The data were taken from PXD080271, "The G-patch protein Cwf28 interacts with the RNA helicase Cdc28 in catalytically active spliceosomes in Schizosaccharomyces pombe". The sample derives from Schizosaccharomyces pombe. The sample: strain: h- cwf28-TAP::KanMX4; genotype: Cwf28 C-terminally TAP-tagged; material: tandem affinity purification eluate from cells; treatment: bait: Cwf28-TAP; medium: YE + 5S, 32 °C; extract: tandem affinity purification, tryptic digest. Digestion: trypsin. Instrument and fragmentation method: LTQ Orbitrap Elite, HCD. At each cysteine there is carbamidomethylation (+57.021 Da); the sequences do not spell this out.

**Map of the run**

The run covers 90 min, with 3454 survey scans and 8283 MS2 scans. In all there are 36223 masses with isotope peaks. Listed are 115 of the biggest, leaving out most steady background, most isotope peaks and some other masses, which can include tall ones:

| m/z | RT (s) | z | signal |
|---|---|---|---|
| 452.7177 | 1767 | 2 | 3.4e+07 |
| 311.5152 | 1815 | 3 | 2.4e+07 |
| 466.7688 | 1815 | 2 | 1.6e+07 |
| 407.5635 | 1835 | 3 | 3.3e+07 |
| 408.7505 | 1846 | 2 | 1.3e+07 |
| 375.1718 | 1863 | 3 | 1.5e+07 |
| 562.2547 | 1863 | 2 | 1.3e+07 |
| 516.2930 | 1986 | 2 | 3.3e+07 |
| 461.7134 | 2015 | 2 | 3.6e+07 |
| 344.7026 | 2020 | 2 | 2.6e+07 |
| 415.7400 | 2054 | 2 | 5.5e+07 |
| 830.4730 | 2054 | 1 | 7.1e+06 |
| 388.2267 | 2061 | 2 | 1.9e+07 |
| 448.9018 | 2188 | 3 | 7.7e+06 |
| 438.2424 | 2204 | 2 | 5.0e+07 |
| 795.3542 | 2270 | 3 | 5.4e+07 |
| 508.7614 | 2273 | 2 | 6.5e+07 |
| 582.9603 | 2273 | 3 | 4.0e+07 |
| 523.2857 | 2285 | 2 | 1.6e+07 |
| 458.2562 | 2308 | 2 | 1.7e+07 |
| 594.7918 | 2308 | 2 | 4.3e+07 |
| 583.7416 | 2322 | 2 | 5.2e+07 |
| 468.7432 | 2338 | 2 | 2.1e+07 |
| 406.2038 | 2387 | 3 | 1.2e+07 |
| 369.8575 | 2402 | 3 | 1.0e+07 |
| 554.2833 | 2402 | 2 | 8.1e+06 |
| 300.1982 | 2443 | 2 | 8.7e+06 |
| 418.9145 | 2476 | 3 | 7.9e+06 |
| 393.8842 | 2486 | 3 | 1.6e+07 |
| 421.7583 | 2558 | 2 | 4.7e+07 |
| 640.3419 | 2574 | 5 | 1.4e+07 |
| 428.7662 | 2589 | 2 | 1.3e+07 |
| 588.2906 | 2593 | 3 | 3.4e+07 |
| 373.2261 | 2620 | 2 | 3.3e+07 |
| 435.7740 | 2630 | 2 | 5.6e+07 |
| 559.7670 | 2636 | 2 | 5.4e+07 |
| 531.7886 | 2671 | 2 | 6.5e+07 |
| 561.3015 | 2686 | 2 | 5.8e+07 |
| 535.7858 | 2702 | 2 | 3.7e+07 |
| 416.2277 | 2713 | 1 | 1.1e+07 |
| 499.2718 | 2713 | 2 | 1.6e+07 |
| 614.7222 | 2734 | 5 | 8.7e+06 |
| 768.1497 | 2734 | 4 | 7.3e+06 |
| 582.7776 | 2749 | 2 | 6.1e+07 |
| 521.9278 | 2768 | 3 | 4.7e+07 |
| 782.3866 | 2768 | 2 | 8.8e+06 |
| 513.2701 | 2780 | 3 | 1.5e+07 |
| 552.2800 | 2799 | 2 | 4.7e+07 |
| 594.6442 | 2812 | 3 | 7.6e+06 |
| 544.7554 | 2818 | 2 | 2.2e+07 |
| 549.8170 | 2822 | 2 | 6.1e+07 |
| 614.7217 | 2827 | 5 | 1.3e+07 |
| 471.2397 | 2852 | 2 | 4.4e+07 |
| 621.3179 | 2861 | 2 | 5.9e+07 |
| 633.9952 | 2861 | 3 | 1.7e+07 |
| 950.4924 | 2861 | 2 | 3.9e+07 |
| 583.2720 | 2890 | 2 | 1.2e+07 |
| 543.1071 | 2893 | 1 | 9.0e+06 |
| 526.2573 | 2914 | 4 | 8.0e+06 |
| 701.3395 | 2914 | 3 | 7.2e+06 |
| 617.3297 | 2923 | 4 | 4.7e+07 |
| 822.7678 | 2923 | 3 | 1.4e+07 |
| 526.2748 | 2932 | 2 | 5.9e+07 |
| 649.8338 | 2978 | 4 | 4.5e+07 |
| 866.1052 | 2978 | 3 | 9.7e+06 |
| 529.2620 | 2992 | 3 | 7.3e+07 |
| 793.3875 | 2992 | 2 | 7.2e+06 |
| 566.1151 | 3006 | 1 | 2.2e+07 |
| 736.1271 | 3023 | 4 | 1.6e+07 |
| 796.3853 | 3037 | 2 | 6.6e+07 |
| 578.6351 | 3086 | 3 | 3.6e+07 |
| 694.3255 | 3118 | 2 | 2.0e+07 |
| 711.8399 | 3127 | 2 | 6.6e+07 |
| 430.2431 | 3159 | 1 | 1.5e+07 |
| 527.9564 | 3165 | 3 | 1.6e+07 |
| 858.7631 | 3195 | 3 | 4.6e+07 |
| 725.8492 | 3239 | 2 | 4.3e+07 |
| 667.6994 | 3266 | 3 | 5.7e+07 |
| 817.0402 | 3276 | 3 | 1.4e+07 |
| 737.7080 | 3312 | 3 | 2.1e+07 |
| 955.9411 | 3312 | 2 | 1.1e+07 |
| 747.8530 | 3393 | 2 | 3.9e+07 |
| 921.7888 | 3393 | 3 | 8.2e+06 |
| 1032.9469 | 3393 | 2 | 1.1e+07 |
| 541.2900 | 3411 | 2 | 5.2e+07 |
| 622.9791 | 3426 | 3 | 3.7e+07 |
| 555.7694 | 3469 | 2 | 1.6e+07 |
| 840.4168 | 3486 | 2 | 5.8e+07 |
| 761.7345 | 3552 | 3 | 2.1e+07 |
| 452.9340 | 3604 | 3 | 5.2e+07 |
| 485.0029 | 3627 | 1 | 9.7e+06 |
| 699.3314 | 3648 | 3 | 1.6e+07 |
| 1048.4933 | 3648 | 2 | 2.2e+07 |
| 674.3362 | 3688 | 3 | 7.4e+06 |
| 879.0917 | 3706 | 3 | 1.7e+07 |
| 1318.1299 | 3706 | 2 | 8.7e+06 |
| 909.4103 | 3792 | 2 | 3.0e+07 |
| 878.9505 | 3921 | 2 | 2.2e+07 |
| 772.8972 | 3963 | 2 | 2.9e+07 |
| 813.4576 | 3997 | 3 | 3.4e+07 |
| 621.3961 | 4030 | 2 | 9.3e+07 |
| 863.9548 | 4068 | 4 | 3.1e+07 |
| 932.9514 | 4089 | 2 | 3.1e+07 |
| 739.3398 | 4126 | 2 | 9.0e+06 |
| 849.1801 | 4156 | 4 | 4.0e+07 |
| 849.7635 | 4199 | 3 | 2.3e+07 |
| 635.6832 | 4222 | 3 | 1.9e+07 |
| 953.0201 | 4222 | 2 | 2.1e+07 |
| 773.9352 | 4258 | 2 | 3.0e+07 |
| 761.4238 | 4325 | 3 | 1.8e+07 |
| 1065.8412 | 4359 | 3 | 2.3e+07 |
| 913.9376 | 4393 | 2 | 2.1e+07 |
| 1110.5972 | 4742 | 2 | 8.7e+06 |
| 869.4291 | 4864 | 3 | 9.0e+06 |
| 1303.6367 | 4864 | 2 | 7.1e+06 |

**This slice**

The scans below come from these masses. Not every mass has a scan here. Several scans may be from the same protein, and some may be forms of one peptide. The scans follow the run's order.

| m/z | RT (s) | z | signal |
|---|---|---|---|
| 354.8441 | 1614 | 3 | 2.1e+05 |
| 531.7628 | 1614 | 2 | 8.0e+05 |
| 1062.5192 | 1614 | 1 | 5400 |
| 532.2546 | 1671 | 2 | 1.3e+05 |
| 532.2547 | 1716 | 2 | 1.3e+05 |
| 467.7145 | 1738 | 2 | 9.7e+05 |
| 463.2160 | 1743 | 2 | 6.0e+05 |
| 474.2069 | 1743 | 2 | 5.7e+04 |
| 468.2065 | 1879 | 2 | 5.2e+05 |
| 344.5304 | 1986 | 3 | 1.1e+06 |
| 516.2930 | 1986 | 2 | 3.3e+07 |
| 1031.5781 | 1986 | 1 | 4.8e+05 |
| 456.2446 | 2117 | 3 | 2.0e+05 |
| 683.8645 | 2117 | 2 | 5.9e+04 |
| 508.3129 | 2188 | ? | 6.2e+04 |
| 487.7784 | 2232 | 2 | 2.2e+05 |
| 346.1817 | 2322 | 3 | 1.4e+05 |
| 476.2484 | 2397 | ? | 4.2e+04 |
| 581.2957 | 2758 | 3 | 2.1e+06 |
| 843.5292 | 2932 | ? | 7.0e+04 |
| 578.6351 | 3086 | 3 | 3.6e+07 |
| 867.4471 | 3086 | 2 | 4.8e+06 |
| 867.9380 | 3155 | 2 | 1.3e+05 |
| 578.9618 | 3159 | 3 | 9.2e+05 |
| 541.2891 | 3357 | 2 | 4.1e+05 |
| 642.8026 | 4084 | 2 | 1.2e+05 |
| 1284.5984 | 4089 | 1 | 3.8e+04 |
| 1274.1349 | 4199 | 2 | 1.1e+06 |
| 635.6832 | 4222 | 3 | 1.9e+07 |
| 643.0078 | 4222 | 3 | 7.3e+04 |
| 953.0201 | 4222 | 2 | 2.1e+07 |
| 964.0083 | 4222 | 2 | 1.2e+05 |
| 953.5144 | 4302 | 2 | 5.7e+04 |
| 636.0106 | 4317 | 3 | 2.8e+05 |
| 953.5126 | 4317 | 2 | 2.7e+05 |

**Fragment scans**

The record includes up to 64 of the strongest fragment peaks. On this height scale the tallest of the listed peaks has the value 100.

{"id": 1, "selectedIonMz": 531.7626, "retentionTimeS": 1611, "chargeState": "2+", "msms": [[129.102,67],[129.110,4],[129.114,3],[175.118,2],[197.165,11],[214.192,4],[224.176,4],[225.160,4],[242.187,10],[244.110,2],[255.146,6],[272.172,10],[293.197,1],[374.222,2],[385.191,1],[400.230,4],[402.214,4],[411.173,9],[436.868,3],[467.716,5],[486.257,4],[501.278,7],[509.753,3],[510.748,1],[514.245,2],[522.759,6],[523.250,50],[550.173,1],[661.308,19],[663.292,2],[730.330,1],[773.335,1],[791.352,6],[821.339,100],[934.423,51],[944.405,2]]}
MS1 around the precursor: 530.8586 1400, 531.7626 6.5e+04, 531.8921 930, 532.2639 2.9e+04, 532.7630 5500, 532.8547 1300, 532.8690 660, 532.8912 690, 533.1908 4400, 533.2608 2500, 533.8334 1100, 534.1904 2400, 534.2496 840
Interpreted peaks:
129.114 → imm. R
175.118 → y_1
214.192 → a_2
224.176 → b_2-H2O
225.160 → b_2-NH3
242.187 → b_2
255.146 → y_2-NH3
272.172 → y_2
374.222 → a_3
385.191 → b_3-NH3
400.230 → y_3
402.214 → b_3
411.173 → y_6^2+
467.716 → y_7^2+
501.278 → y_4
522.759 → precursor-H2O^2+
523.250 → precursor-NH3^2+
550.173 → CCTQ internal
661.308 → y_5
663.292 → b_5
791.352 → b_6
821.339 → y_6
934.423 → y_7
Candidate peptides: {"KICCTQPR": "99%"}
Protein: Pre-mRNA-splicing factor ATP-dependent RNA helicase-like protein cdc28 (cdc28, Q10752)

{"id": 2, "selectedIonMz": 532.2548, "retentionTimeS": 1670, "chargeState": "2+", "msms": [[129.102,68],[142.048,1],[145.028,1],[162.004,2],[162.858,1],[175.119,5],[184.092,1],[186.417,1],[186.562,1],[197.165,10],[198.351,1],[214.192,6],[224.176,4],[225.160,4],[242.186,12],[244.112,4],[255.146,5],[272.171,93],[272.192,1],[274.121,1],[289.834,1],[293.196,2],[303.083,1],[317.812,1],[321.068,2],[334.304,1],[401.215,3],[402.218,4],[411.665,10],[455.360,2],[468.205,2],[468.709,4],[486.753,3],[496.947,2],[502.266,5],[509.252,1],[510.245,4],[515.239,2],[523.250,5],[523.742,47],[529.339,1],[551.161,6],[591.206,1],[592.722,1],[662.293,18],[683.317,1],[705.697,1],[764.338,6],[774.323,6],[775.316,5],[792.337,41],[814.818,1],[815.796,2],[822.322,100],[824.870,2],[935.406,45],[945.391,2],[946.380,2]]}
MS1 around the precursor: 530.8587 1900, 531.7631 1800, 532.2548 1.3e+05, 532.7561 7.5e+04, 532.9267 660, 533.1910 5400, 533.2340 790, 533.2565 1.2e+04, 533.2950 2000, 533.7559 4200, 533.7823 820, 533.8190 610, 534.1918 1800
Against scan 1, the neutral mass is about 0.98 Da heavier. Recurring here: that scan's b_2, b_3, y_1 and y_2. Shifted by that mass: scan 1's b_6 to 792.337, y_3 to 401.215, y_4 to 502.266, y_5 to 662.293, y_6 to 822.322.
Interpreted peaks:
175.119 → y_1
214.192 → a_2
224.176 → b_2-H2O
225.160 → b_2-NH3
242.186 → b_2
255.146 → y_2-NH3
272.171 → y_2
274.121 → IC internal
321.068 → CC internal
401.215 → y_3
402.218 → b_3
411.665 → y_6^2+
468.205 → y_7^2+
502.266 → y_4
523.250 → precursor-H2O^2+
523.742 → precursor-NH3^2+
551.161 → CCTQ(deam) internal
662.293 → y_5
764.338 → a_6
774.323 → b_6-H2O
775.316 → b_6-NH3
792.337 → b_6
822.322 → y_6
935.406 → y_7
Candidate peptides: {"KICCTQ(deam)PR": "99%"}
Protein: Pre-mRNA-splicing factor ATP-dependent RNA helicase-like protein cdc28 (cdc28, Q10752)

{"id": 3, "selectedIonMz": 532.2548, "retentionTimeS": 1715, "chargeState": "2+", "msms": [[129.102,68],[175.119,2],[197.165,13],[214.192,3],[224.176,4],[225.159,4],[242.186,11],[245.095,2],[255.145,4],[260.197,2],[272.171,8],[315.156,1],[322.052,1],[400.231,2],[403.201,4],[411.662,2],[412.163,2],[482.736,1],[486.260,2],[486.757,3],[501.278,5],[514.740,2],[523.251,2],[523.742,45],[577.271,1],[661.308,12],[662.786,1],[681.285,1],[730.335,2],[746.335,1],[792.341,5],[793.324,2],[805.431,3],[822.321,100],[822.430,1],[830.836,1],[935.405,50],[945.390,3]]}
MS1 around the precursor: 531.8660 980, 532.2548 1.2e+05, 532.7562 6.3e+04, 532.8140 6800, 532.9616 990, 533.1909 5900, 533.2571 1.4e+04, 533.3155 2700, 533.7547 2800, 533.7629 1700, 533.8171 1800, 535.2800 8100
The same precursor as scan 2. Shared peaks include scan 2's b_2, b_6, y_1, y_2, y_6, y_6^2+ and y_7.
Interpreted peaks:
175.119 → y_1
214.192 → a_2
224.176 → b_2-H2O
225.159 → b_2-NH3
242.186 → b_2
255.145 → y_2-NH3
272.171 → y_2
411.662 → y_6^2+
523.251 → precursor-H2O^2+
523.742 → precursor-NH3^2+
792.341 → b_6
822.321 → y_6
935.405 → y_7
Candidate peptides: {"KICCTQ(deam)PR": "75%", "none of these": "25%"}
Protein: Pre-mRNA-splicing factor ATP-dependent RNA helicase-like protein cdc28 (cdc28, Q10752), if the peptide is right

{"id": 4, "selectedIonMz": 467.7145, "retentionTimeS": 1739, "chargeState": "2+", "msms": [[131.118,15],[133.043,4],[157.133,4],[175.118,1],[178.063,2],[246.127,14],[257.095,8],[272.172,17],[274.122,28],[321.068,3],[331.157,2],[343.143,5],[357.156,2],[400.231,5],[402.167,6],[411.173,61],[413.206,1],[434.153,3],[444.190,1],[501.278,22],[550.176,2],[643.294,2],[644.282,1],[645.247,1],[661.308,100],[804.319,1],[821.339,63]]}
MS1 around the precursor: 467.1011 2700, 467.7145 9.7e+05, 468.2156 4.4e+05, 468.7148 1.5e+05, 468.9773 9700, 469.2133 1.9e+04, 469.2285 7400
Against scan 1, this peptide measures about 128.10 Da lighter. Recurring here: that scan's y_1, y_2, y_3, y_4, y_5, y_6 and y_6^2+. Shifted by that mass: scan 1's b_3 to 274.122 (b_2 here).
Interpreted peaks:
133.043 → imm. C(cam)
175.118 → y_1
246.127 → a_2
272.172 → y_2
274.122 → b_2
321.068 → CC internal
331.157 → y_5^2+
400.231 → y_3
402.167 → y_6-H2O^2+
411.173 → y_6^2+
434.153 → b_3
501.278 → y_4
550.176 → CCTQ internal
643.294 → y_5-H2O
644.282 → y_5-NH3
645.247 → b_5-H2O
661.308 → y_5
804.319 → y_6-NH3
821.339 → y_6
Candidate peptides: {"ICCTQPR": "99%"}
Protein: Pre-mRNA-splicing factor ATP-dependent RNA helicase-like protein cdc28 (cdc28, Q10752)

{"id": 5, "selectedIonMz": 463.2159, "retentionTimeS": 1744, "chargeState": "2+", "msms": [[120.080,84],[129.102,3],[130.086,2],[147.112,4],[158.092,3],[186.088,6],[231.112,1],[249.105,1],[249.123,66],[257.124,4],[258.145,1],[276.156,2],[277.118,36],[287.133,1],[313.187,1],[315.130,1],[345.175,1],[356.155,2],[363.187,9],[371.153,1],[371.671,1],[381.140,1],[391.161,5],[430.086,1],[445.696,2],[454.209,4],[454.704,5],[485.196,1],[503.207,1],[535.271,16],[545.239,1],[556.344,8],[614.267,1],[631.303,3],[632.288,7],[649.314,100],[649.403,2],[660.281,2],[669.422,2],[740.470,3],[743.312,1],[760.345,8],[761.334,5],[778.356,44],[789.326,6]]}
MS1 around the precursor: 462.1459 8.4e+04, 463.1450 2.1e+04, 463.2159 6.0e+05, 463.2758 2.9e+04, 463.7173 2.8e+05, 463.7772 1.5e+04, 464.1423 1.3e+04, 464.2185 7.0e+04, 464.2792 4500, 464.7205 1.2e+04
Interpreted peaks:
120.080 → imm. F
129.102 → y_1-H2O
130.086 → y_1-NH3
147.112 → y_1
158.092 → NA-CO internal
186.088 → NA internal
249.123 → a_2
258.145 → y_2-H2O
276.156 → y_2
277.118 → b_2
287.133 → NAT internal
315.130 → ENA internal
345.175 → y_3-H2O
363.187 → y_3
391.161 → b_3
454.209 → precursor-H2O^2+
454.704 → precursor-NH3^2+
535.271 → y_5
545.239 → b_5-H2O
631.303 → y_6-H2O
632.288 → y_6-NH3
649.314 → y_6
760.345 → y_7-H2O
761.334 → y_7-NH3
778.356 → y_7
Candidate peptides: {"FENATSEK": "99%"}
Protein: Pre-mRNA-splicing factor ATP-dependent RNA helicase-like protein cdc28 (cdc28, Q10752)

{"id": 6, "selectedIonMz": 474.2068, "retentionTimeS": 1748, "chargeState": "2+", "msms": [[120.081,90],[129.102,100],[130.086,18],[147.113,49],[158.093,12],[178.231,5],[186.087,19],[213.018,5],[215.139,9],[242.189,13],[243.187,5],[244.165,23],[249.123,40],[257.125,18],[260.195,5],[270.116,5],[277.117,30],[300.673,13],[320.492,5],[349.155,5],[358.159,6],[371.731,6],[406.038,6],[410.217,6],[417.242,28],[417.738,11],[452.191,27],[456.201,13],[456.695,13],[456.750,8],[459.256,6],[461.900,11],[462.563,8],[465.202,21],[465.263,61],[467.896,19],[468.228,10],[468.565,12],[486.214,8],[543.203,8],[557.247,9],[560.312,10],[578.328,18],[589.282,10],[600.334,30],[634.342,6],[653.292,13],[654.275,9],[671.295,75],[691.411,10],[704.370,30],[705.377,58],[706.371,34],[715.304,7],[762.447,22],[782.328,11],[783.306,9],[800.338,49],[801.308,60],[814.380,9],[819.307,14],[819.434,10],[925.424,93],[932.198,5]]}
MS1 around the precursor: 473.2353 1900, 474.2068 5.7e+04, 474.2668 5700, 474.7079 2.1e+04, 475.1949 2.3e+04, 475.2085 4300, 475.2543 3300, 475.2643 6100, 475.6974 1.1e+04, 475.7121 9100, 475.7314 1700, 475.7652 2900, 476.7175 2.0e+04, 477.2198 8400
Relative to scan 5, the neutral mass is about 21.98 Da heavier. Shared peaks include scan 5's b_2 and y_1. Shifted by that mass: that scan's y_5 to 557.247, y_6 to 671.295, y_7 to 800.338.
Interpreted peaks:
120.081 → imm. F
129.102 → y_1-H2O
130.086 → y_1-NH3
147.113 → y_1
249.123 → a_2
277.117 → b_2
465.202 → precursor-H2O^2+
486.214 → y_4
557.247 → y_5
653.292 → y_6-H2O
654.275 → y_6-NH3
671.295 → y_6
782.328 → y_7-H2O
800.338 → y_7
801.308 → b_7
Candidate peptides: {"FENATSEK with a sodium ion in place of a proton (+21.982 Da); the site is not settled": "90%"}
Protein: Pre-mRNA-splicing factor ATP-dependent RNA helicase-like protein cdc28 (cdc28, Q10752)

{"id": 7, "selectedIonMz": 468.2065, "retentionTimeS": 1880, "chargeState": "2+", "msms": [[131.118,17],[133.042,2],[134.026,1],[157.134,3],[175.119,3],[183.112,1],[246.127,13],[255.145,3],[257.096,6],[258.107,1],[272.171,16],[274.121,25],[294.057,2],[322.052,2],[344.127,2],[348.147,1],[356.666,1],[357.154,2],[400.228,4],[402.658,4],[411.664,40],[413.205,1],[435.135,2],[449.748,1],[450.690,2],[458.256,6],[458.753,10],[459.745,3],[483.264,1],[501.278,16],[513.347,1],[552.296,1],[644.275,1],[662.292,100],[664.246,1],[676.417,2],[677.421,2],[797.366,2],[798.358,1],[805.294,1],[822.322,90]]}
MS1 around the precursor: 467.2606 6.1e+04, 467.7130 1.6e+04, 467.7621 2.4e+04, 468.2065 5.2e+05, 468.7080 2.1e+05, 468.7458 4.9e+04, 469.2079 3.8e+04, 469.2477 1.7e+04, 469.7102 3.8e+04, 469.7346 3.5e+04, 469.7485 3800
Relative to scan 4, this peptide measures about 0.98 Da heavier. Recurring here: that scan's b_2, y_1 and y_2. Moved by the same mass, divided by the ion's charge: scan 4's y_5 to 662.292, y_6 to 822.322, y_6^2+ to 411.664.
Interpreted peaks:
133.042 → imm. C(cam)
175.119 → y_1
246.127 → a_2
255.145 → y_2-NH3
272.171 → y_2
274.121 → b_2
402.658 → y_6-H2O^2+
411.664 → y_6^2+
644.275 → y_5-H2O
662.292 → y_5
664.246 → b_5
805.294 → y_6-NH3
822.322 → y_6
Candidate peptides: {"ICCTQ(deam)PR": "80%", "none of these": "20%"}
Protein: Pre-mRNA-splicing factor ATP-dependent RNA helicase-like protein cdc28 (cdc28, Q10752), if the peptide is right

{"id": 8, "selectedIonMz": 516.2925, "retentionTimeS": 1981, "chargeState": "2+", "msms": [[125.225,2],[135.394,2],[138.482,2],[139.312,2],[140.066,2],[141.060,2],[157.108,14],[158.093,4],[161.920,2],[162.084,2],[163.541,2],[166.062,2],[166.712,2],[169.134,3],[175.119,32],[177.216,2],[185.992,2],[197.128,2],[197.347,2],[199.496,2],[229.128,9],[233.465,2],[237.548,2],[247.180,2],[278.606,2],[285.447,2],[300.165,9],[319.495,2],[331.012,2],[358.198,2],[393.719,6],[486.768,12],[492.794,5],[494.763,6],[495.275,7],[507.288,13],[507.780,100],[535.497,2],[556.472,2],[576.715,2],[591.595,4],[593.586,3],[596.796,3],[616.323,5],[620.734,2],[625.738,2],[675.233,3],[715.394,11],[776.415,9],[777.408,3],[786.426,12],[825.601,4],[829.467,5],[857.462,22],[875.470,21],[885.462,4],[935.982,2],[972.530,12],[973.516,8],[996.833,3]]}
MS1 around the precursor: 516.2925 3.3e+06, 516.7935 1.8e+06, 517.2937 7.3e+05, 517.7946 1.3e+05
Interpreted peaks:
157.108 → y_1-H2O
158.093 → y_1-NH3
175.119 → y_1
229.128 → y_2-NH3
300.165 → y_3-NH3
358.198 → b_7^2+
393.719 → b_8^2+
507.288 → precursor-H2O^2+
507.780 → precursor-NH3^2+
616.323 → b_6
715.394 → b_7
776.415 → y_8
786.426 → b_8
829.467 → a_9
857.462 → b_9
875.470 → y_9
Candidate peptides: {"RVAAMSVAAR": "99%"}
Protein: Pre-mRNA-splicing factor ATP-dependent RNA helicase-like protein cdc28 (cdc28, Q10752)

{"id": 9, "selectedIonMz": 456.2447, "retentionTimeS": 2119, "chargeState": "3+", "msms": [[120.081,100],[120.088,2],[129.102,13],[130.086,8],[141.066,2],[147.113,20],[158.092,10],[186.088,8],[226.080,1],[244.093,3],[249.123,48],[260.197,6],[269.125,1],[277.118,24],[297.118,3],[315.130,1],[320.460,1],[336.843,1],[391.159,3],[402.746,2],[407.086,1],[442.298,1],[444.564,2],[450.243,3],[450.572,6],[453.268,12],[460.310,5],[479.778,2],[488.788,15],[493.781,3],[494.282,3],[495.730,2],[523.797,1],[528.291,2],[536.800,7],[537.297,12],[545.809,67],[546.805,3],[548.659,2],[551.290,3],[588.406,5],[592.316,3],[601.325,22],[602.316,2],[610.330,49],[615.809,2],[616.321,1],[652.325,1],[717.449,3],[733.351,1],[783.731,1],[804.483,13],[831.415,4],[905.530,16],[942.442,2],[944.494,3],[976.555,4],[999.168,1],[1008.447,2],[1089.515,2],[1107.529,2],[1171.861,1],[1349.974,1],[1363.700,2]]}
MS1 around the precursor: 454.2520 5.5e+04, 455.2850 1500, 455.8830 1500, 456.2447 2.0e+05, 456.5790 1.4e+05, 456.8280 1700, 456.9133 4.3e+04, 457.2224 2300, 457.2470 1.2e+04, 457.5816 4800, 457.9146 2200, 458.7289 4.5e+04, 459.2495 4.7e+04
Compared with scan 5, this peptide measures about 441.30 Da heavier. The peaks in common include that scan's b_2, b_3 and y_1. Moved by the same mass: scan 5's y_2 to 717.449 (y_6 here), y_3 to 804.483 (y_7 here).
Interpreted peaks:
120.081 → imm. F
129.102 → y_1-H2O
130.086 → y_1-NH3
147.113 → y_1
158.092 → NA-CO internal
186.088 → NA internal
226.080 → EN-H2O internal
244.093 → EN internal
249.123 → a_2
260.197 → y_2
277.118 → b_2
297.118 → ENA-H2O internal
315.130 → ENA internal
391.159 → b_3
402.746 → y_7^2+
442.298 → y_4-H2O
450.243 → precursor-H2O^3+
450.572 → precursor-NH3^3+
453.268 → y_8^2+
460.310 → y_4
479.778 → y_9-H2O^2+
488.788 → y_9^2+
495.730 → b_9-H2O^2+
536.800 → y_10-H2O^2+
537.297 → y_10-NH3^2+
545.809 → y_10^2+
588.406 → y_5
601.325 → y_11-H2O^2+
610.330 → y_11^2+
717.449 → y_6
804.483 → y_7
905.530 → y_8
1089.515 → b_10-H2O
1107.529 → b_10
Candidate peptides: {"FENATSEKTVIK": "99%"}
Protein: Pre-mRNA-splicing factor ATP-dependent RNA helicase-like protein cdc28 (cdc28, Q10752)

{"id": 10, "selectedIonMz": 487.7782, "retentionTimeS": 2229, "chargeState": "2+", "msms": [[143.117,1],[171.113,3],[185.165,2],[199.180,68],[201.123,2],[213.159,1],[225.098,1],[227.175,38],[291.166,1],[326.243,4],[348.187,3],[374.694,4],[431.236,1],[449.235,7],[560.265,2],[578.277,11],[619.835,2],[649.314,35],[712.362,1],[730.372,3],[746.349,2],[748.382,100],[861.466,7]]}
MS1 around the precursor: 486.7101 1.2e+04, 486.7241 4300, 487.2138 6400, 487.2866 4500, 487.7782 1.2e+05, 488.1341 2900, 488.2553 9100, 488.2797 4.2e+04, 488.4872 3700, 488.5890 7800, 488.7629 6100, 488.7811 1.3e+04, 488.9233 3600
Interpreted peaks:
143.117 → VA-CO internal
171.113 → VA internal
185.165 → IV-CO internal
199.180 → a_2
213.159 → IV internal
227.175 → b_2
291.166 → y_3
326.243 → b_3
348.187 → y_4
374.694 → y_8^2+
431.236 → y_9^2+
449.235 → y_5
560.265 → y_6-H2O
578.277 → y_6
649.314 → y_7
730.372 → y_8-H2O
748.382 → y_8
861.466 → y_9
Candidate peptides: {"LIVAETGSGK": "99%"}
Protein: Pre-mRNA-splicing factor ATP-dependent RNA helicase-like protein cdc28 (cdc28, Q10752)

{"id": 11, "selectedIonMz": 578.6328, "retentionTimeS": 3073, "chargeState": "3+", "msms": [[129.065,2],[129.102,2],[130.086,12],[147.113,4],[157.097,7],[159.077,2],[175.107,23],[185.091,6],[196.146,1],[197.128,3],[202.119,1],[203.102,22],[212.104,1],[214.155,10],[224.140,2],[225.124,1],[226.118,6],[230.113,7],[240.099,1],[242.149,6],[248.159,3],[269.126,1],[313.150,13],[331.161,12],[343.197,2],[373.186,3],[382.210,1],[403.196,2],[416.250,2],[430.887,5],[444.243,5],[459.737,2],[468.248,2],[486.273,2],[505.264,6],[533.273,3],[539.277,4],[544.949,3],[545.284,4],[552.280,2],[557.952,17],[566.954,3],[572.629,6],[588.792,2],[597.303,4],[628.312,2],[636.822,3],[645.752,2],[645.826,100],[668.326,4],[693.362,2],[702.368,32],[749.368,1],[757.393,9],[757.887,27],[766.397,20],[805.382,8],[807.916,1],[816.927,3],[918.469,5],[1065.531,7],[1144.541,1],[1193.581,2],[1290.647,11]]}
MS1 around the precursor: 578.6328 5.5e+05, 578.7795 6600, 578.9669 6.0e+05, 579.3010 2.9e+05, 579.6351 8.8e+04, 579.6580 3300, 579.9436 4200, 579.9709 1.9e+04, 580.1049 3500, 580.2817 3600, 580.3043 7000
Interpreted peaks:
129.065 → AG internal
129.102 → y_1-H2O
130.086 → y_1-NH3
147.113 → y_1
175.107 → a_2
185.091 → b_2-H2O
202.119 → TQ-CO internal
203.102 → b_2
212.104 → TQ-H2O internal
214.155 → QL-CO internal
226.118 → PQ internal
230.113 → TQ internal
242.149 → QL internal
248.159 → y_2
313.150 → b_3-H2O
331.161 → b_3
343.197 → TQL internal
373.186 → PQF internal
403.196 → y_7^2+
416.250 → a_4
444.243 → b_4
459.737 → y_8^2+
468.248 → y_4
486.273 → LPQF internal
533.273 → y_9^2+
539.277 → y_5
544.949 → y_14^3+
545.284 → y_14^3+ isotope
572.629 → precursor-H2O^3+
588.792 → y_10-NH3^2+
597.303 → y_10^2+
636.822 → y_11-H2O^2+
645.826 → y_11^2+
668.326 → y_6
693.362 → y_12-H2O^2+
702.368 → y_12^2+
757.393 → y_13-H2O^2+
757.887 → y_13-NH3^2+
766.397 → y_13^2+
805.382 → y_7
807.916 → y_14-H2O^2+
816.927 → y_14^2+
918.469 → y_8
1065.531 → y_9
1193.581 → y_10
1290.647 → y_11
Candidate peptides: {"TTQLPQFLHEAGYTK": "99%"}
Protein: Pre-mRNA-splicing factor ATP-dependent RNA helicase-like protein cdc28 (cdc28, Q10752)

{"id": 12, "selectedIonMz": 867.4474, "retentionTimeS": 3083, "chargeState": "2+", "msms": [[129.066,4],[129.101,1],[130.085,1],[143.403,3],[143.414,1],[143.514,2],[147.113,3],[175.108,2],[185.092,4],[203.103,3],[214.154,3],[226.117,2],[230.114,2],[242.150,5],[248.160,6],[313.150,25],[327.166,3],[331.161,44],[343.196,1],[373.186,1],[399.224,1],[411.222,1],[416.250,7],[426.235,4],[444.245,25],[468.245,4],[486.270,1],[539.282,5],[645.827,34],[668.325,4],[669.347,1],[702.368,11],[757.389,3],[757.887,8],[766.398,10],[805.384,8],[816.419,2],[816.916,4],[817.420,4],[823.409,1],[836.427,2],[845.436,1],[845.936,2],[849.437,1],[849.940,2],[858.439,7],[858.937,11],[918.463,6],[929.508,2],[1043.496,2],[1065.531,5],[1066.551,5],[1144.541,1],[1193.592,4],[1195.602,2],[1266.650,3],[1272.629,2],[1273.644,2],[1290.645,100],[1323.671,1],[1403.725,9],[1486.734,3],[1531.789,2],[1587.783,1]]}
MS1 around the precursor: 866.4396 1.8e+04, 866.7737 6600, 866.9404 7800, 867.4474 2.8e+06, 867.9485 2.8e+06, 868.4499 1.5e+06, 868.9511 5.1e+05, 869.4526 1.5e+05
Same neutral mass as scan 11, in a different charge state and at about the same time. Shared peaks include scan 11's y_8, y_9, y_10, y_11, y_11^2+, y_12^2+, y_13^2+ and y_14^2+.
Interpreted peaks:
129.066 → AG internal
129.101 → y_1-H2O
130.085 → y_1-NH3
147.113 → y_1
175.108 → a_2
185.092 → b_2-H2O
203.103 → b_2
214.154 → QL-CO internal
226.117 → PQ internal
230.114 → TQ internal
242.150 → QL internal
248.160 → y_2
313.150 → b_3-H2O
331.161 → b_3
343.196 → TQL internal
373.186 → PQF internal
411.222 → y_3
416.250 → a_4
426.235 → b_4-H2O
444.245 → b_4
468.245 → y_4
486.270 → LPQF internal
539.282 → y_5
645.827 → y_11^2+
668.325 → y_6
702.368 → y_12^2+
757.389 → y_13-H2O^2+
757.887 → y_13-NH3^2+
766.398 → y_13^2+
805.384 → y_7
816.419 → b_7
816.916 → y_14^2+
817.420 → y_14^2+ isotope
858.439 → precursor-H2O^2+
858.937 → precursor-NH3^2+
918.463 → y_8
929.508 → b_8
1065.531 → y_9
1193.592 → y_10
1195.602 → b_10
1266.650 → b_11
1272.629 → y_11-H2O
1273.644 → y_11-H2O isotope
1290.645 → y_11
1323.671 → b_12
1403.725 → y_12
1486.734 → b_13
1531.789 → y_13
1587.783 → b_14
Candidate peptides: {"TTQLPQFLHEAGYTK": "99%"}
Protein: Pre-mRNA-splicing factor ATP-dependent RNA helicase-like protein cdc28 (cdc28, Q10752)

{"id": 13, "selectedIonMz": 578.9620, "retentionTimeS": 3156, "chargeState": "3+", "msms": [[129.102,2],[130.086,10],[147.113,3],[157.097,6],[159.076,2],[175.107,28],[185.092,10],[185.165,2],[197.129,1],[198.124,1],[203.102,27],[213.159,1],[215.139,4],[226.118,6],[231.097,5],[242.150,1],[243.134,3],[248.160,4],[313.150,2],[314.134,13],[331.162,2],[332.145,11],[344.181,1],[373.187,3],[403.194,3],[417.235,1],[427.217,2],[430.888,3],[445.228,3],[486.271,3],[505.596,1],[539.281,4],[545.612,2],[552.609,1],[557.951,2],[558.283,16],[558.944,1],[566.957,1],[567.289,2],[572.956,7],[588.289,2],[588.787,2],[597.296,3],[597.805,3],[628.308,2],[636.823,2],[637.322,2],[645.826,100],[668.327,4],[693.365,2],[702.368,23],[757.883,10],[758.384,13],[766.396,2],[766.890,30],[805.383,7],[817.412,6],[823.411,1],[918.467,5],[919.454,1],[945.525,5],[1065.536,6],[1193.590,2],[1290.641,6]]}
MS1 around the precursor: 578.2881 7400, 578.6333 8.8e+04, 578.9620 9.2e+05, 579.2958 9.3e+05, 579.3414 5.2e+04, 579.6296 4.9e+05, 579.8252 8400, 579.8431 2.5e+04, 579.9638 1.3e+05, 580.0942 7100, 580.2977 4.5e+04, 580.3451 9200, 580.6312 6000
Relative to scan 12, this peptide measures about 0.98 Da heavier. Shared peaks include that scan's y_6, y_7, y_8, y_9, y_10, y_11, y_11^2+ and y_12^2+. Moved by the same mass, divided by the ion's charge: scan 12's b_3 to 332.145, b_4 to 445.228, b_7 to 817.412, y_13^2+ to 766.890.
Interpreted peaks:
129.102 → y_1-H2O
130.086 → y_1-NH3
147.113 → y_1
175.107 → a_2
185.092 → b_2-H2O
198.124 → PQ-CO internal
203.102 → b_2
215.139 → Q(deam)L-CO internal
226.118 → PQ internal
231.097 → TQ(deam) internal
243.134 → Q(deam)L internal
248.160 → y_2
314.134 → b_3-H2O
332.145 → b_3
344.181 → TQ(deam)L internal
373.187 → PQF internal
403.194 → y_7^2+
417.235 → a_4
427.217 → b_4-H2O
445.228 → b_4
486.271 → LPQF internal
539.281 → y_5
572.956 → precursor-H2O^3+
588.289 → y_10-H2O^2+
588.787 → y_10-NH3^2+
597.296 → y_10^2+
636.823 → y_11-H2O^2+
637.322 → y_11-H2O^2+ isotope
645.826 → y_11^2+
668.327 → y_6
693.365 → y_12-H2O^2+
702.368 → y_12^2+
757.883 → y_13-H2O^2+
758.384 → y_13-H2O^2+ isotope
766.890 → y_13^2+
805.383 → y_7
817.412 → b_7
918.467 → y_8
1065.536 → y_9
1193.590 → y_10
1290.641 → y_11
Candidate peptides: {"TTQ(deam)LPQFLHEAGYTK": "99%"}
Protein: Pre-mRNA-splicing factor ATP-dependent RNA helicase-like protein cdc28 (cdc28, Q10752)

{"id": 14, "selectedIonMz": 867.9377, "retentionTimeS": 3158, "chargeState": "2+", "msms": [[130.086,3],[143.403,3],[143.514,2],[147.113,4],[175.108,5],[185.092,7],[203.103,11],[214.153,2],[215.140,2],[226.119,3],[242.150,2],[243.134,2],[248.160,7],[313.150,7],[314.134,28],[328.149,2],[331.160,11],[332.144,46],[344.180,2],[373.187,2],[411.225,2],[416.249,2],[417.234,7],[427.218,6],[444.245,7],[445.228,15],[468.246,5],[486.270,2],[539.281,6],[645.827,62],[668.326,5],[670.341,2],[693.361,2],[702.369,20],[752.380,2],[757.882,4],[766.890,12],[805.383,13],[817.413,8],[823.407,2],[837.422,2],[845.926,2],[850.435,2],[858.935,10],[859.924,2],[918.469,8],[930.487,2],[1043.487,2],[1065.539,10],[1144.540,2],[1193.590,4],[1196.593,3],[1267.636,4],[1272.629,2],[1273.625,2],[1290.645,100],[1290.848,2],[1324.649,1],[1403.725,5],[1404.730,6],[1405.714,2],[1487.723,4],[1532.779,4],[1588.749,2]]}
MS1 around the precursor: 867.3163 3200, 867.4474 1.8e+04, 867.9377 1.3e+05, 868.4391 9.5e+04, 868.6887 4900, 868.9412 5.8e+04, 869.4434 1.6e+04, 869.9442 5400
The same neutral mass as scan 13, in a different charge state and at about the same time. The peaks in common include that scan's y_7, y_8, y_9, y_10, y_11, y_11^2+, y_12^2+ and y_13^2+.
Interpreted peaks:
130.086 → y_1-NH3
147.113 → y_1
175.108 → a_2
185.092 → b_2-H2O
203.103 → b_2
215.140 → Q(deam)L-CO internal
226.119 → PQ internal
243.134 → Q(deam)L internal
248.160 → y_2
314.134 → b_3-H2O
332.144 → b_3
344.180 → TQ(deam)L internal
373.187 → PQF internal
411.225 → y_3
417.234 → a_4
427.218 → b_4-H2O
445.228 → b_4
468.246 → y_4
486.270 → LPQF internal
539.281 → y_5
645.827 → y_11^2+
668.326 → y_6
670.341 → b_6
693.361 → y_12-H2O^2+
702.369 → y_12^2+
757.882 → y_13-H2O^2+
766.890 → y_13^2+
805.383 → y_7
817.413 → b_7
858.935 → precursor-H2O^2+
918.469 → y_8
930.487 → b_8
1065.539 → y_9
1193.590 → y_10
1196.593 → b_10
1267.636 → b_11
1272.629 → y_11-H2O
1273.625 → y_11-NH3
1290.645 → y_11
1324.649 → b_12
1403.725 → y_12
1404.730 → y_12 isotope
1487.723 → b_13
1532.779 → y_13
1588.749 → b_14
Candidate peptides: {"TTQ(deam)LPQFLHEAGYTK": "99%"}
Protein: Pre-mRNA-splicing factor ATP-dependent RNA helicase-like protein cdc28 (cdc28, Q10752)

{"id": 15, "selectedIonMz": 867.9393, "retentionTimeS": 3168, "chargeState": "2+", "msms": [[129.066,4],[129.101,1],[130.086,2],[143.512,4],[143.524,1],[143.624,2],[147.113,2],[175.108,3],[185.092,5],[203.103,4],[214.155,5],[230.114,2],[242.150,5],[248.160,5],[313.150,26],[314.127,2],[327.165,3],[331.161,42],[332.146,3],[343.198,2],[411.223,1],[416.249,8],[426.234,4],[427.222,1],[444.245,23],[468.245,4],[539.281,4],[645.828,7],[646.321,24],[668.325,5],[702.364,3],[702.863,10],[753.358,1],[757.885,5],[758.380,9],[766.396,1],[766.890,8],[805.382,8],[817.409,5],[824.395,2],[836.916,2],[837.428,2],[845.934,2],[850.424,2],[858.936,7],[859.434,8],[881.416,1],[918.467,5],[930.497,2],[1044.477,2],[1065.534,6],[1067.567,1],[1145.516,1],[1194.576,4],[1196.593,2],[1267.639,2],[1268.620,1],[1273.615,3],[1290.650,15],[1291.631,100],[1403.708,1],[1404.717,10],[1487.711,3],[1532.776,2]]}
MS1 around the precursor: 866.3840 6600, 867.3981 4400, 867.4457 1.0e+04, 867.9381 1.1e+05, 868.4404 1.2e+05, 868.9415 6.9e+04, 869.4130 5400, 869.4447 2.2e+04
Same neutral mass as scan 13, at another charge and at about the same time. A modification may sit on another residue here, which would move the fragments between the two sites. Recurring here: that scan's y_1, y_2, y_5, y_6, y_7, y_8, y_9 and y_13^2+.
Interpreted peaks:
129.066 → AG internal
129.101 → y_1-H2O
130.086 → y_1-NH3
147.113 → y_1
175.108 → a_2
185.092 → b_2-H2O
203.103 → b_2
214.155 → QL-CO internal
230.114 → TQ internal
242.150 → QL internal
248.160 → y_2
313.150 → b_3-H2O
331.161 → b_3
343.198 → TQL internal
411.223 → y_3
416.249 → a_4
426.234 → b_4-H2O
427.222 → b_4-NH3
444.245 → b_4
468.245 → y_4
539.281 → y_5
646.321 → y_11^2+
668.325 → y_6
702.863 → y_12^2+
753.358 → PQ(deam)FLHE internal
757.885 → y_13-H2O^2+
758.380 → y_13-NH3^2+
766.890 → y_13^2+
805.382 → y_7
817.409 → b_7
858.936 → precursor-H2O^2+
859.434 → precursor-H2O^2+ isotope
918.467 → y_8
930.497 → b_8
1065.534 → y_9
1194.576 → y_10
1196.593 → b_10
1267.639 → b_11
1273.615 → y_11-H2O
1291.631 → y_11
1404.717 → y_12
1487.711 → b_13
1532.776 → y_13
Candidate peptides: {"TTQLPQ(deam)FLHEAGYTK": "99%"}
Protein: Pre-mRNA-splicing factor ATP-dependent RNA helicase-like protein cdc28 (cdc28, Q10752)

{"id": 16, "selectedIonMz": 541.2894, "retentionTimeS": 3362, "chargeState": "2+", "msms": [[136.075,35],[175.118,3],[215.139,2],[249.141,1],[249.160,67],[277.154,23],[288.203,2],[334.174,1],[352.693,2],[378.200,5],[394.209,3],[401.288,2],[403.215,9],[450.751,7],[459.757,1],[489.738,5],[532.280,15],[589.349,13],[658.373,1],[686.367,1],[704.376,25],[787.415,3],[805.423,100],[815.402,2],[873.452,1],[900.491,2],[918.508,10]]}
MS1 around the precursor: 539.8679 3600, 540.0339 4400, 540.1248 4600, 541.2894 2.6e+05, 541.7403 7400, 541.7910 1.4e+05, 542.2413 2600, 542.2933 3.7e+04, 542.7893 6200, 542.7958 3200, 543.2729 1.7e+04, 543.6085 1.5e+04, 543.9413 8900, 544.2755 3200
Interpreted peaks:
136.075 → imm. Y
175.118 → y_1
215.139 → LT internal
249.160 → a_2
277.154 → b_2
288.203 → y_2
352.693 → y_6^2+
378.200 → b_3
394.209 → y_7-H2O^2+
401.288 → y_3
403.215 → y_7^2+
450.751 → y_8-H2O^2+
459.757 → y_8^2+
532.280 → precursor-H2O^2+
589.349 → y_5
686.367 → y_6-H2O
704.376 → y_6
787.415 → y_7-H2O
805.423 → y_7
900.491 → y_8-H2O
918.508 → y_8
Candidate peptides: {"YLTDGMLLR": "99%"}
Protein: Pre-mRNA-splicing factor ATP-dependent RNA helicase-like protein cdc28 (cdc28, Q10752) (or a close relative)

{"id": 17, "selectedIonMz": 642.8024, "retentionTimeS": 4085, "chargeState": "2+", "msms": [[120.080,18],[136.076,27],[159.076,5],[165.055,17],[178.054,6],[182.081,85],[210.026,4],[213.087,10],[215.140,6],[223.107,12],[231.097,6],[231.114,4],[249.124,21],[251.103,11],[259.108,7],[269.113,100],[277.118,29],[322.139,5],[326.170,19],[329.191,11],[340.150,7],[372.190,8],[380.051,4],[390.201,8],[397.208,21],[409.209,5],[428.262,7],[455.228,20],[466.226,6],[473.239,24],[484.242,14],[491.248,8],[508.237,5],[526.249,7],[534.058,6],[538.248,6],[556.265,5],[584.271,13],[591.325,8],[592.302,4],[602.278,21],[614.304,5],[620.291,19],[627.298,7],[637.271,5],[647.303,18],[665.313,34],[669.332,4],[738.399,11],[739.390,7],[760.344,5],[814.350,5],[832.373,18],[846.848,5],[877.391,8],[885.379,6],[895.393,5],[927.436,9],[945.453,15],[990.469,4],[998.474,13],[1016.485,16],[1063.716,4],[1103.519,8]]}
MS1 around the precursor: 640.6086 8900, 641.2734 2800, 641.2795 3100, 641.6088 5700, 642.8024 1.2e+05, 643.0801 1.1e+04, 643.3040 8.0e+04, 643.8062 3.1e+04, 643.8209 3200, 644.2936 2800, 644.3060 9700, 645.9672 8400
Interpreted peaks:
120.080 → imm. F
136.076 → imm. Y
159.076 → AS internal
182.081 → y_1
213.087 → PD internal
215.140 → LT internal
231.097 → TE internal
249.124 → a_2
251.103 → y_2-H2O
259.108 → b_2-H2O
269.113 → y_2
277.118 → b_2
322.139 → y_3-H2O
326.170 → PDL internal
340.150 → y_3
372.190 → b_3-H2O
390.201 → b_3
397.208 → PDLA internal
473.239 → b_4-H2O
484.242 → PDLAS internal
491.248 → b_4
602.278 → b_5-H2O
620.291 → b_5
647.303 → y_6-H2O
665.313 → y_6
814.350 → b_7-H2O
832.373 → b_7
877.391 → y_8-H2O
895.393 → y_8
927.436 → b_8-H2O
945.453 → b_8
990.469 → y_9-H2O
998.474 → b_9-H2O
1016.485 → b_9
1103.519 → b_10
Candidate peptides: {"EFLTEPDLASY": "99%"}
Protein: Pre-mRNA-splicing factor ATP-dependent RNA helicase-like protein cdc28 (cdc28, Q10752)

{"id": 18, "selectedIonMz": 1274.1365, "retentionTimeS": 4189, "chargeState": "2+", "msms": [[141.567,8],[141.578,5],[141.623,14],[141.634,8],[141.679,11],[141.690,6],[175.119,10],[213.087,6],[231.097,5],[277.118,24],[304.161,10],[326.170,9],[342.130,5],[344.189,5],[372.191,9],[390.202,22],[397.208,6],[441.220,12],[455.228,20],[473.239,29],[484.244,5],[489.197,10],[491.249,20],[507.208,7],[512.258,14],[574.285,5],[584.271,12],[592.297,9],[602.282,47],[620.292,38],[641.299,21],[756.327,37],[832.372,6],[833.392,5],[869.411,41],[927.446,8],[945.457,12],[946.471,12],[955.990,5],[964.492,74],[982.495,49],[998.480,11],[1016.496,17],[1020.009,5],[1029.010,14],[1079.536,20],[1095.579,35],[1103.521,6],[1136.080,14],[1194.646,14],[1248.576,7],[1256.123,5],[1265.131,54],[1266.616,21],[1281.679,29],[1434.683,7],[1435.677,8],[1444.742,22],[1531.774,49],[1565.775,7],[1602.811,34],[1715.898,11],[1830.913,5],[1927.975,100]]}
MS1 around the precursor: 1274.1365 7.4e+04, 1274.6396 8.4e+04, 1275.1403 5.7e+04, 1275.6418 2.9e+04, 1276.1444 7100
Relative to scan 17, the neutral mass is about 1262.67 Da heavier. Shared peaks include that scan's b_2, b_3, b_4, b_5, b_7, b_8, b_9 and b_10. Shifted by that mass: scan 17's y_1 to 1444.742 (y_12 here), y_2 to 1531.774 (y_13 here), y_3 to 1602.811 (y_14 here), y_6 to 1927.975 (y_17 here).
Interpreted peaks:
175.119 → y_1
213.087 → PD internal
231.097 → TE internal
277.118 → b_2
304.161 → y_2
326.170 → PDL internal
342.130 → EPD internal
372.191 → b_3-H2O
390.202 → b_3
397.208 → PDLA internal
441.220 → y_3
473.239 → b_4-H2O
484.244 → PDLAS internal
491.249 → b_4
512.258 → y_4
592.297 → a_5
602.282 → b_5-H2O
620.292 → b_5
641.299 → y_5
756.327 → y_6
832.372 → b_7
869.411 → y_7
927.446 → b_8-H2O
945.457 → b_8
964.492 → y_17^2+
982.495 → y_8
998.480 → b_9-H2O
1016.496 → b_9
1020.009 → y_18-H2O^2+
1029.010 → y_18^2+
1079.536 → y_19^2+
1095.579 → y_9
1103.521 → b_10
1136.080 → y_20^2+
1194.646 → y_10
1248.576 → b_11-H2O
1265.131 → precursor-H2O^2+
1281.679 → y_11
1434.683 → b_13-H2O
1435.677 → b_13-H2O isotope
1444.742 → y_12
1531.774 → y_13
1565.775 → b_14
1602.811 → y_14
1715.898 → y_15
1830.913 → y_16
1927.975 → y_17
Candidate peptides: {"EFLTEPDLASYSVIIIDEAHER": "99%"}
Protein: Pre-mRNA-splicing factor ATP-dependent RNA helicase-like protein cdc28 (cdc28, Q10752)

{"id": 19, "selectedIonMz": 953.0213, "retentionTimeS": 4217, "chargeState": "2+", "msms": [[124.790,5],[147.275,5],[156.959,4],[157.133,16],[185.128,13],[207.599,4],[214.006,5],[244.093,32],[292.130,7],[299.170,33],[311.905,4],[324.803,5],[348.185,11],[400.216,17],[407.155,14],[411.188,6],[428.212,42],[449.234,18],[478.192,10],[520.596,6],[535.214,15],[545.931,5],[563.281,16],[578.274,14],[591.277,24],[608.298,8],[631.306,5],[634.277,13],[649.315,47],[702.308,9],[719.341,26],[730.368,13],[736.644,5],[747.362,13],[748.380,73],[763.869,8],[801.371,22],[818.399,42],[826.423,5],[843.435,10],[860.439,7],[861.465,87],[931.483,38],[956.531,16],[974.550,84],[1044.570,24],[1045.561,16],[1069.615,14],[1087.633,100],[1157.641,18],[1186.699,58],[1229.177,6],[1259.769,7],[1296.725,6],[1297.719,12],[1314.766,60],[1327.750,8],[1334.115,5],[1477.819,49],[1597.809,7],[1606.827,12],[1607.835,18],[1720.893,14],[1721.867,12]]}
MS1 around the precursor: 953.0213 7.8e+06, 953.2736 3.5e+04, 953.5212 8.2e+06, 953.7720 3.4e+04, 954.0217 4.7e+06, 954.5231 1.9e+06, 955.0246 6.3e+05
Against scan 10, this peptide measures about 930.49 Da heavier. Shared peaks include that scan's y_4, y_5, y_6, y_7, y_8 and y_9. Shifted by that mass: that scan's b_2 to 1157.641 (b_10 here).
Interpreted peaks:
157.133 → a_2
185.128 → b_2
244.093 → NE internal
292.130 → YQ internal
299.170 → b_3
348.185 → y_4
400.216 → a_4
407.155 → NEY internal
411.188 → b_4-NH3
428.212 → b_4
449.234 → y_5
535.214 → NEYQ internal
563.281 → a_5
578.274 → y_6
591.277 → b_5
631.306 → y_7-H2O
649.315 → y_7
702.308 → b_6-NH3
719.341 → b_6
730.368 → y_8-H2O
748.380 → y_8
801.371 → b_7-NH3
818.399 → b_7
861.465 → y_9
931.483 → b_8
956.531 → y_10-H2O
974.550 → y_10
1044.570 → b_9
1069.615 → y_11-H2O
1087.633 → y_11
1157.641 → b_10
1186.699 → y_12
1297.719 → y_13-NH3
1314.766 → y_13
1327.750 → b_12
1477.819 → y_14
1720.893 → y_16
Candidate peptides: {"AINEYQVLLIVAETGSGK": "99%"}
Protein: Pre-mRNA-splicing factor ATP-dependent RNA helicase-like protein cdc28 (cdc28, Q10752)

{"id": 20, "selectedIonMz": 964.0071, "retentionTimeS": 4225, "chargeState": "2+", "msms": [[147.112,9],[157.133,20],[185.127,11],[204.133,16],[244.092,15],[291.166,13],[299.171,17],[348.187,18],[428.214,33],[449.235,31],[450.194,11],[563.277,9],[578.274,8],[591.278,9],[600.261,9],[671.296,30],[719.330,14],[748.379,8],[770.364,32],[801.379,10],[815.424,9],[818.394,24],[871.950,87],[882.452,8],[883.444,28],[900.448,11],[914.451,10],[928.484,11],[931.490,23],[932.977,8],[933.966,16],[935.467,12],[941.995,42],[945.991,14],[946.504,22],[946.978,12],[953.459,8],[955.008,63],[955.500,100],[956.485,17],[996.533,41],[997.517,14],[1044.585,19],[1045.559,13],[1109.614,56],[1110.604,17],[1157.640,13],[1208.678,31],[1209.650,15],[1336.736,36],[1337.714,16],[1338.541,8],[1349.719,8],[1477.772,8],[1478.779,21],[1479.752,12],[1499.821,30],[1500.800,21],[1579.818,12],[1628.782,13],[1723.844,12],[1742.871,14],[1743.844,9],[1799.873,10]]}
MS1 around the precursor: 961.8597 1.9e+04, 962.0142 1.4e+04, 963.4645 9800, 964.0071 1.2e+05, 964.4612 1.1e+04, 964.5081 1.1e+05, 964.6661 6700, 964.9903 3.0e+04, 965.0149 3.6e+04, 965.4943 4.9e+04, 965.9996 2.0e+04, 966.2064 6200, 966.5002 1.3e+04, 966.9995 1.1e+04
Compared with scan 19, the neutral mass is about 21.97 Da heavier. Shared peaks include scan 19's b_5, b_6, b_7, b_8, b_9, b_10, y_4 and y_5. Shifted by that mass: scan 19's y_7 to 671.296, y_8 to 770.364, y_9 to 883.444, y_10 to 996.533, y_11 to 1109.614.
Interpreted peaks:
147.112 → y_1
157.133 → a_2
185.127 → b_2
204.133 → y_2
244.092 → NE internal
291.166 → y_3
299.171 → b_3
348.187 → y_4
428.214 → b_4
449.235 → y_5
563.277 → a_5
591.278 → b_5
600.261 → y_6
671.296 → y_7
719.330 → b_6
770.364 → y_8
801.379 → b_7-NH3
818.394 → b_7
871.950 → y_16^2+
883.444 → y_9
914.451 → b_8-NH3
928.484 → y_17^2+
931.490 → b_8
955.008 → precursor-H2O^2+
955.500 → precursor-NH3^2+
996.533 → y_10
1044.585 → b_9
1109.614 → y_11
1157.640 → b_10
1208.678 → y_12
1336.736 → y_13
1478.779 → b_13
1499.821 → y_14
1579.818 → b_14
1742.871 → y_16
Candidate peptides: {"AINEYQVLLIVAETGSGK with a sodium ion in place of a proton (+21.982 Da) (unlocalised)": "90%"}
Protein: Pre-mRNA-splicing factor ATP-dependent RNA helicase-like protein cdc28 (cdc28, Q10752)

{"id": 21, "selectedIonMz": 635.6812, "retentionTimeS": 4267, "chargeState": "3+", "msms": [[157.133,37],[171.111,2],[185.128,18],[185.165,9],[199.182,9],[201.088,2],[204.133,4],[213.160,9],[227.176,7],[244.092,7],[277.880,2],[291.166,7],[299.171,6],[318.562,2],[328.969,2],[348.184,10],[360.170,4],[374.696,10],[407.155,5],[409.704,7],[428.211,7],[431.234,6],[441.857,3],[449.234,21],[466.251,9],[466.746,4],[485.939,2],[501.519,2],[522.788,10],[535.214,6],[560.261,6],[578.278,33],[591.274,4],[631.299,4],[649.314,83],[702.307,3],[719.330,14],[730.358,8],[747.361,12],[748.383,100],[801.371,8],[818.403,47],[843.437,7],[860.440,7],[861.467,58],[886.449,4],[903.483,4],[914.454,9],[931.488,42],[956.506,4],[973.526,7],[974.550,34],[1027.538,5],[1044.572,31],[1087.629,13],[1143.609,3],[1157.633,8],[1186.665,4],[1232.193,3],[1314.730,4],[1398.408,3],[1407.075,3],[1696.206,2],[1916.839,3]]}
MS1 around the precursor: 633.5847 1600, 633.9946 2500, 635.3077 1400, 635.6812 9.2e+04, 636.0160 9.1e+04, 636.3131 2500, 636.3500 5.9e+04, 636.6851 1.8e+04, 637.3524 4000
Same neutral mass as scan 19, in a different charge state. Recurring here: scan 19's y_4, y_5, y_6, y_7, y_8, y_9, y_10 and y_11.
Interpreted peaks:
157.133 → a_2
171.111 → VA internal
185.128 → b_2
185.165 → VL-CO internal
199.182 → LL-CO internal
201.088 → AE internal
204.133 → y_2
213.160 → VL internal
227.176 → LL internal
244.092 → NE internal
291.166 → y_3
299.171 → b_3
348.184 → y_4
374.696 → y_8^2+
407.155 → NEY internal
428.211 → b_4
431.234 → y_9^2+
449.234 → y_5
535.214 → NEYQ internal
560.261 → y_6-H2O
578.278 → y_6
591.274 → b_5
631.299 → y_7-H2O
649.314 → y_7
702.307 → b_6-NH3
719.330 → b_6
748.383 → y_8
801.371 → b_7-NH3
818.403 → b_7
861.467 → y_9
914.454 → b_8-NH3
931.488 → b_8
974.550 → y_10
1027.538 → b_9-NH3
1044.572 → b_9
1087.629 → y_11
Candidate peptides: {"AINEYQVLLIVAETGSGK": "99%"}
Protein: Pre-mRNA-splicing factor ATP-dependent RNA helicase-like protein cdc28 (cdc28, Q10752)

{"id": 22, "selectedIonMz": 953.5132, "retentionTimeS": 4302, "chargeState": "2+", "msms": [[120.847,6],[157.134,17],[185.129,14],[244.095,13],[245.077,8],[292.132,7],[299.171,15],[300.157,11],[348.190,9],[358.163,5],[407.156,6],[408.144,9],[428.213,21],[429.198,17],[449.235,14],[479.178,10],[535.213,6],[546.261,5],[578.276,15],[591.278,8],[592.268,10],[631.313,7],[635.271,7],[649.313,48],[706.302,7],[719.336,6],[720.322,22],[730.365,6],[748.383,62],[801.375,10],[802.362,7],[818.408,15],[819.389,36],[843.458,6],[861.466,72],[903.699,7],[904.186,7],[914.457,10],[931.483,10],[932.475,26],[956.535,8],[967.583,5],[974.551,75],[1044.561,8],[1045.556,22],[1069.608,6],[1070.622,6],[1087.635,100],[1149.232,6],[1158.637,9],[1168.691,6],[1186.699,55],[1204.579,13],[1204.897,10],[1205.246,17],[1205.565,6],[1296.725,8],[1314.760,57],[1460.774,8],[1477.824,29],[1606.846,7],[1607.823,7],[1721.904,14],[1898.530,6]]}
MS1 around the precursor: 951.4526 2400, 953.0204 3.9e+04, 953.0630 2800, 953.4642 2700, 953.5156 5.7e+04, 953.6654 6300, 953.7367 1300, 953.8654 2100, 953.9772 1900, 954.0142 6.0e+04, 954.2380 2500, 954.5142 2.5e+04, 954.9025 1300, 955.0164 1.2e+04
Relative to scan 19, this peptide measures about 0.98 Da heavier. Recurring here: scan 19's y_7, y_8, y_9, y_10, y_11, y_12, y_13 and y_14. Moved by the same mass: scan 19's b_3 to 300.157, b_4 to 429.198, b_5 to 592.268, b_6 to 720.322, b_7 to 819.389.
Interpreted peaks:
157.134 → a_2
185.129 → b_2
245.077 → N(deam)E internal
300.157 → b_3
348.190 → y_4
358.163 → IN(deam)E internal
429.198 → b_4
449.235 → y_5
578.276 → y_6
592.268 → b_5
631.313 → y_7-H2O
649.313 → y_7
720.322 → b_6
730.365 → y_8-H2O
748.383 → y_8
801.375 → b_7-H2O
802.362 → b_7-NH3
819.389 → b_7
843.458 → y_9-H2O
861.466 → y_9
914.457 → b_8-H2O
932.475 → b_8
956.535 → y_10-H2O
974.551 → y_10
1045.556 → b_9
1070.622 → y_11-NH3
1087.635 → y_11
1158.637 → b_10
1168.691 → y_12-H2O
1186.699 → y_12
1314.760 → y_13
1477.824 → y_14
1606.846 → y_15
1721.904 → y_16
Candidate peptides: {"AIN(deam)EYQVLLIVAETGSGK": "95%"}
Protein: Pre-mRNA-splicing factor ATP-dependent RNA helicase-like protein cdc28 (cdc28, Q10752)

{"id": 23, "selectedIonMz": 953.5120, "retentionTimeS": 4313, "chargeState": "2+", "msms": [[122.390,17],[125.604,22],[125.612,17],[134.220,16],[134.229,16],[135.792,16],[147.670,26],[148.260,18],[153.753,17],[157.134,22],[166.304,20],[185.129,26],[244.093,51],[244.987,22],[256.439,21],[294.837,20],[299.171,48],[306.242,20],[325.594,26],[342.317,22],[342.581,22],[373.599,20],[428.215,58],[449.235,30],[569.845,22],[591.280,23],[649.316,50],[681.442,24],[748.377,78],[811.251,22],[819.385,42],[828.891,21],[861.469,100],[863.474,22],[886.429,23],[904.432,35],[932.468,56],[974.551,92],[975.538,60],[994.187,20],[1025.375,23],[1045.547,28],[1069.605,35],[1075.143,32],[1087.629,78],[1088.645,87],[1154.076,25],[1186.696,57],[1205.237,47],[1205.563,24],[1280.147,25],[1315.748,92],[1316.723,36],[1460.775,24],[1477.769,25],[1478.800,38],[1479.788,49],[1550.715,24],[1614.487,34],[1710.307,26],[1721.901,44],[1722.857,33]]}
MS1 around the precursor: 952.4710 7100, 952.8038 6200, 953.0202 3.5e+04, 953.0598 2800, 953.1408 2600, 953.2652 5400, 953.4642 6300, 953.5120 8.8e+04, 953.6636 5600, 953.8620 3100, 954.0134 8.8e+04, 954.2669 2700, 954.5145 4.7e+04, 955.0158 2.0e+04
The same precursor as scan 22 and at about the same time. A modification may sit on another residue here, which would move the fragments between the two sites. Shared peaks include scan 22's y_5, y_7, y_8, y_9, y_10, y_11, y_12 and y_16.
Interpreted peaks:
157.134 → a_2
185.129 → b_2
244.093 → NE internal
299.171 → b_3
428.215 → b_4
449.235 → y_5
591.280 → b_5
649.316 → y_7
748.377 → y_8
819.385 → b_7
861.469 → y_9
932.468 → b_8
974.551 → y_10
1045.547 → b_9
1069.605 → y_11-H2O
1087.629 → y_11
1186.696 → y_12
1315.748 → y_13
1460.775 → y_14-H2O
1478.800 → y_14
1721.901 → y_16
Candidate peptides: {"AINEYQ(deam)VLLIVAETGSGK": "99%"}
Protein: Pre-mRNA-splicing factor ATP-dependent RNA helicase-like protein cdc28 (cdc28, Q10752)

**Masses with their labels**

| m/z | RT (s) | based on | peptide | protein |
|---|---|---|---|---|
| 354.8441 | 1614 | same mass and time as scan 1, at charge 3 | KICCTQPR | cdc28 |
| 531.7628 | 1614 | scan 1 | KICCTQPR | cdc28 |
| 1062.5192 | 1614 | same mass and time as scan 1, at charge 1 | KICCTQPR | cdc28 |
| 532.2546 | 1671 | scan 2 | KICCTQ(deam)PR | cdc28 |
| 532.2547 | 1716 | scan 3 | KICCTQ(deam)PR (uncertain) | cdc28, if the peptide is right |
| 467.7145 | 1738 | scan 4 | ICCTQPR | cdc28 |
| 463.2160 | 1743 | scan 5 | FENATSEK | cdc28 |
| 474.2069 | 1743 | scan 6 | FENATSEK with a sodium ion in place of a proton (+21.982 Da); the site is not settled | cdc28 |
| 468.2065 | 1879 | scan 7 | ICCTQ(deam)PR (uncertain) | cdc28, if the peptide is right |
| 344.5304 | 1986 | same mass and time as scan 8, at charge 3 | RVAAMSVAAR | cdc28 |
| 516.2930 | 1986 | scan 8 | RVAAMSVAAR | cdc28 |
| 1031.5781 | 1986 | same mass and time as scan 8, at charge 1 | RVAAMSVAAR | cdc28 |
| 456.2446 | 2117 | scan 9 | FENATSEKTVIK | cdc28 |
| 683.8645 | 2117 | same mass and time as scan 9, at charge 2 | FENATSEKTVIK | cdc28 |
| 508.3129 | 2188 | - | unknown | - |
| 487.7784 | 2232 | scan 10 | LIVAETGSGK | cdc28 |
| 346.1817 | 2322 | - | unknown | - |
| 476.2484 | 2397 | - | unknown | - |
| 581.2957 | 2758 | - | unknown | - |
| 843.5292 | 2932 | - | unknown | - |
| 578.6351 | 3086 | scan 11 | TTQLPQFLHEAGYTK | cdc28 |
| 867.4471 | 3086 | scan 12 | TTQLPQFLHEAGYTK | cdc28 |
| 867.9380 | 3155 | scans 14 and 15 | TTQ(deam)LPQFLHEAGYTK | cdc28 |
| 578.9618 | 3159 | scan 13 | TTQ(deam)LPQFLHEAGYTK | cdc28 |
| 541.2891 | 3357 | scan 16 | YLTDGMLLR | cdc28 (or a close relative) |
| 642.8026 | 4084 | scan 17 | EFLTEPDLASY | cdc28 |
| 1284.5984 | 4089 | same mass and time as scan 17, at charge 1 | EFLTEPDLASY | cdc28 |
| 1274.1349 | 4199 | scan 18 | EFLTEPDLASYSVIIIDEAHER | cdc28 |
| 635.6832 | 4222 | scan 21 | AINEYQVLLIVAETGSGK | cdc28 |
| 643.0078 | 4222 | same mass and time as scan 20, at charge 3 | AINEYQVLLIVAETGSGK and a sodium ion in place of a proton (+21.982 Da), position not fixed by the fragments | cdc28 |
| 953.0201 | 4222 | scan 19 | AINEYQVLLIVAETGSGK | cdc28 |
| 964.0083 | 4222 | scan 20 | AINEYQVLLIVAETGSGK with a sodium ion in place of a proton (+21.982 Da) (unlocalised) | cdc28 |
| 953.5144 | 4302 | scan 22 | AIN(deam)EYQVLLIVAETGSGK | cdc28 |
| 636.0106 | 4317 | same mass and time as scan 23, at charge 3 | AINEYQ(deam)VLLIVAETGSGK | cdc28 |
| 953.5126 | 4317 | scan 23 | AINEYQ(deam)VLLIVAETGSGK | cdc28 |

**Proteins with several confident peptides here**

- Scans 1, 2, 4, 5, 6, 8, 9, 10, 11, 12, 13, 14, 15, 16, 17, 18, 19, 20, 21, 22 and 23: 11 peptides of Pre-mRNA-splicing factor ATP-dependent RNA helicase-like protein cdc28 (cdc28, Q10752). These scans cover residues 430-462, 466-483 and 502-544 of its 1055 residues. 1 of the peptides could also come from a close relative. Scans 3 and 7 may belong here too.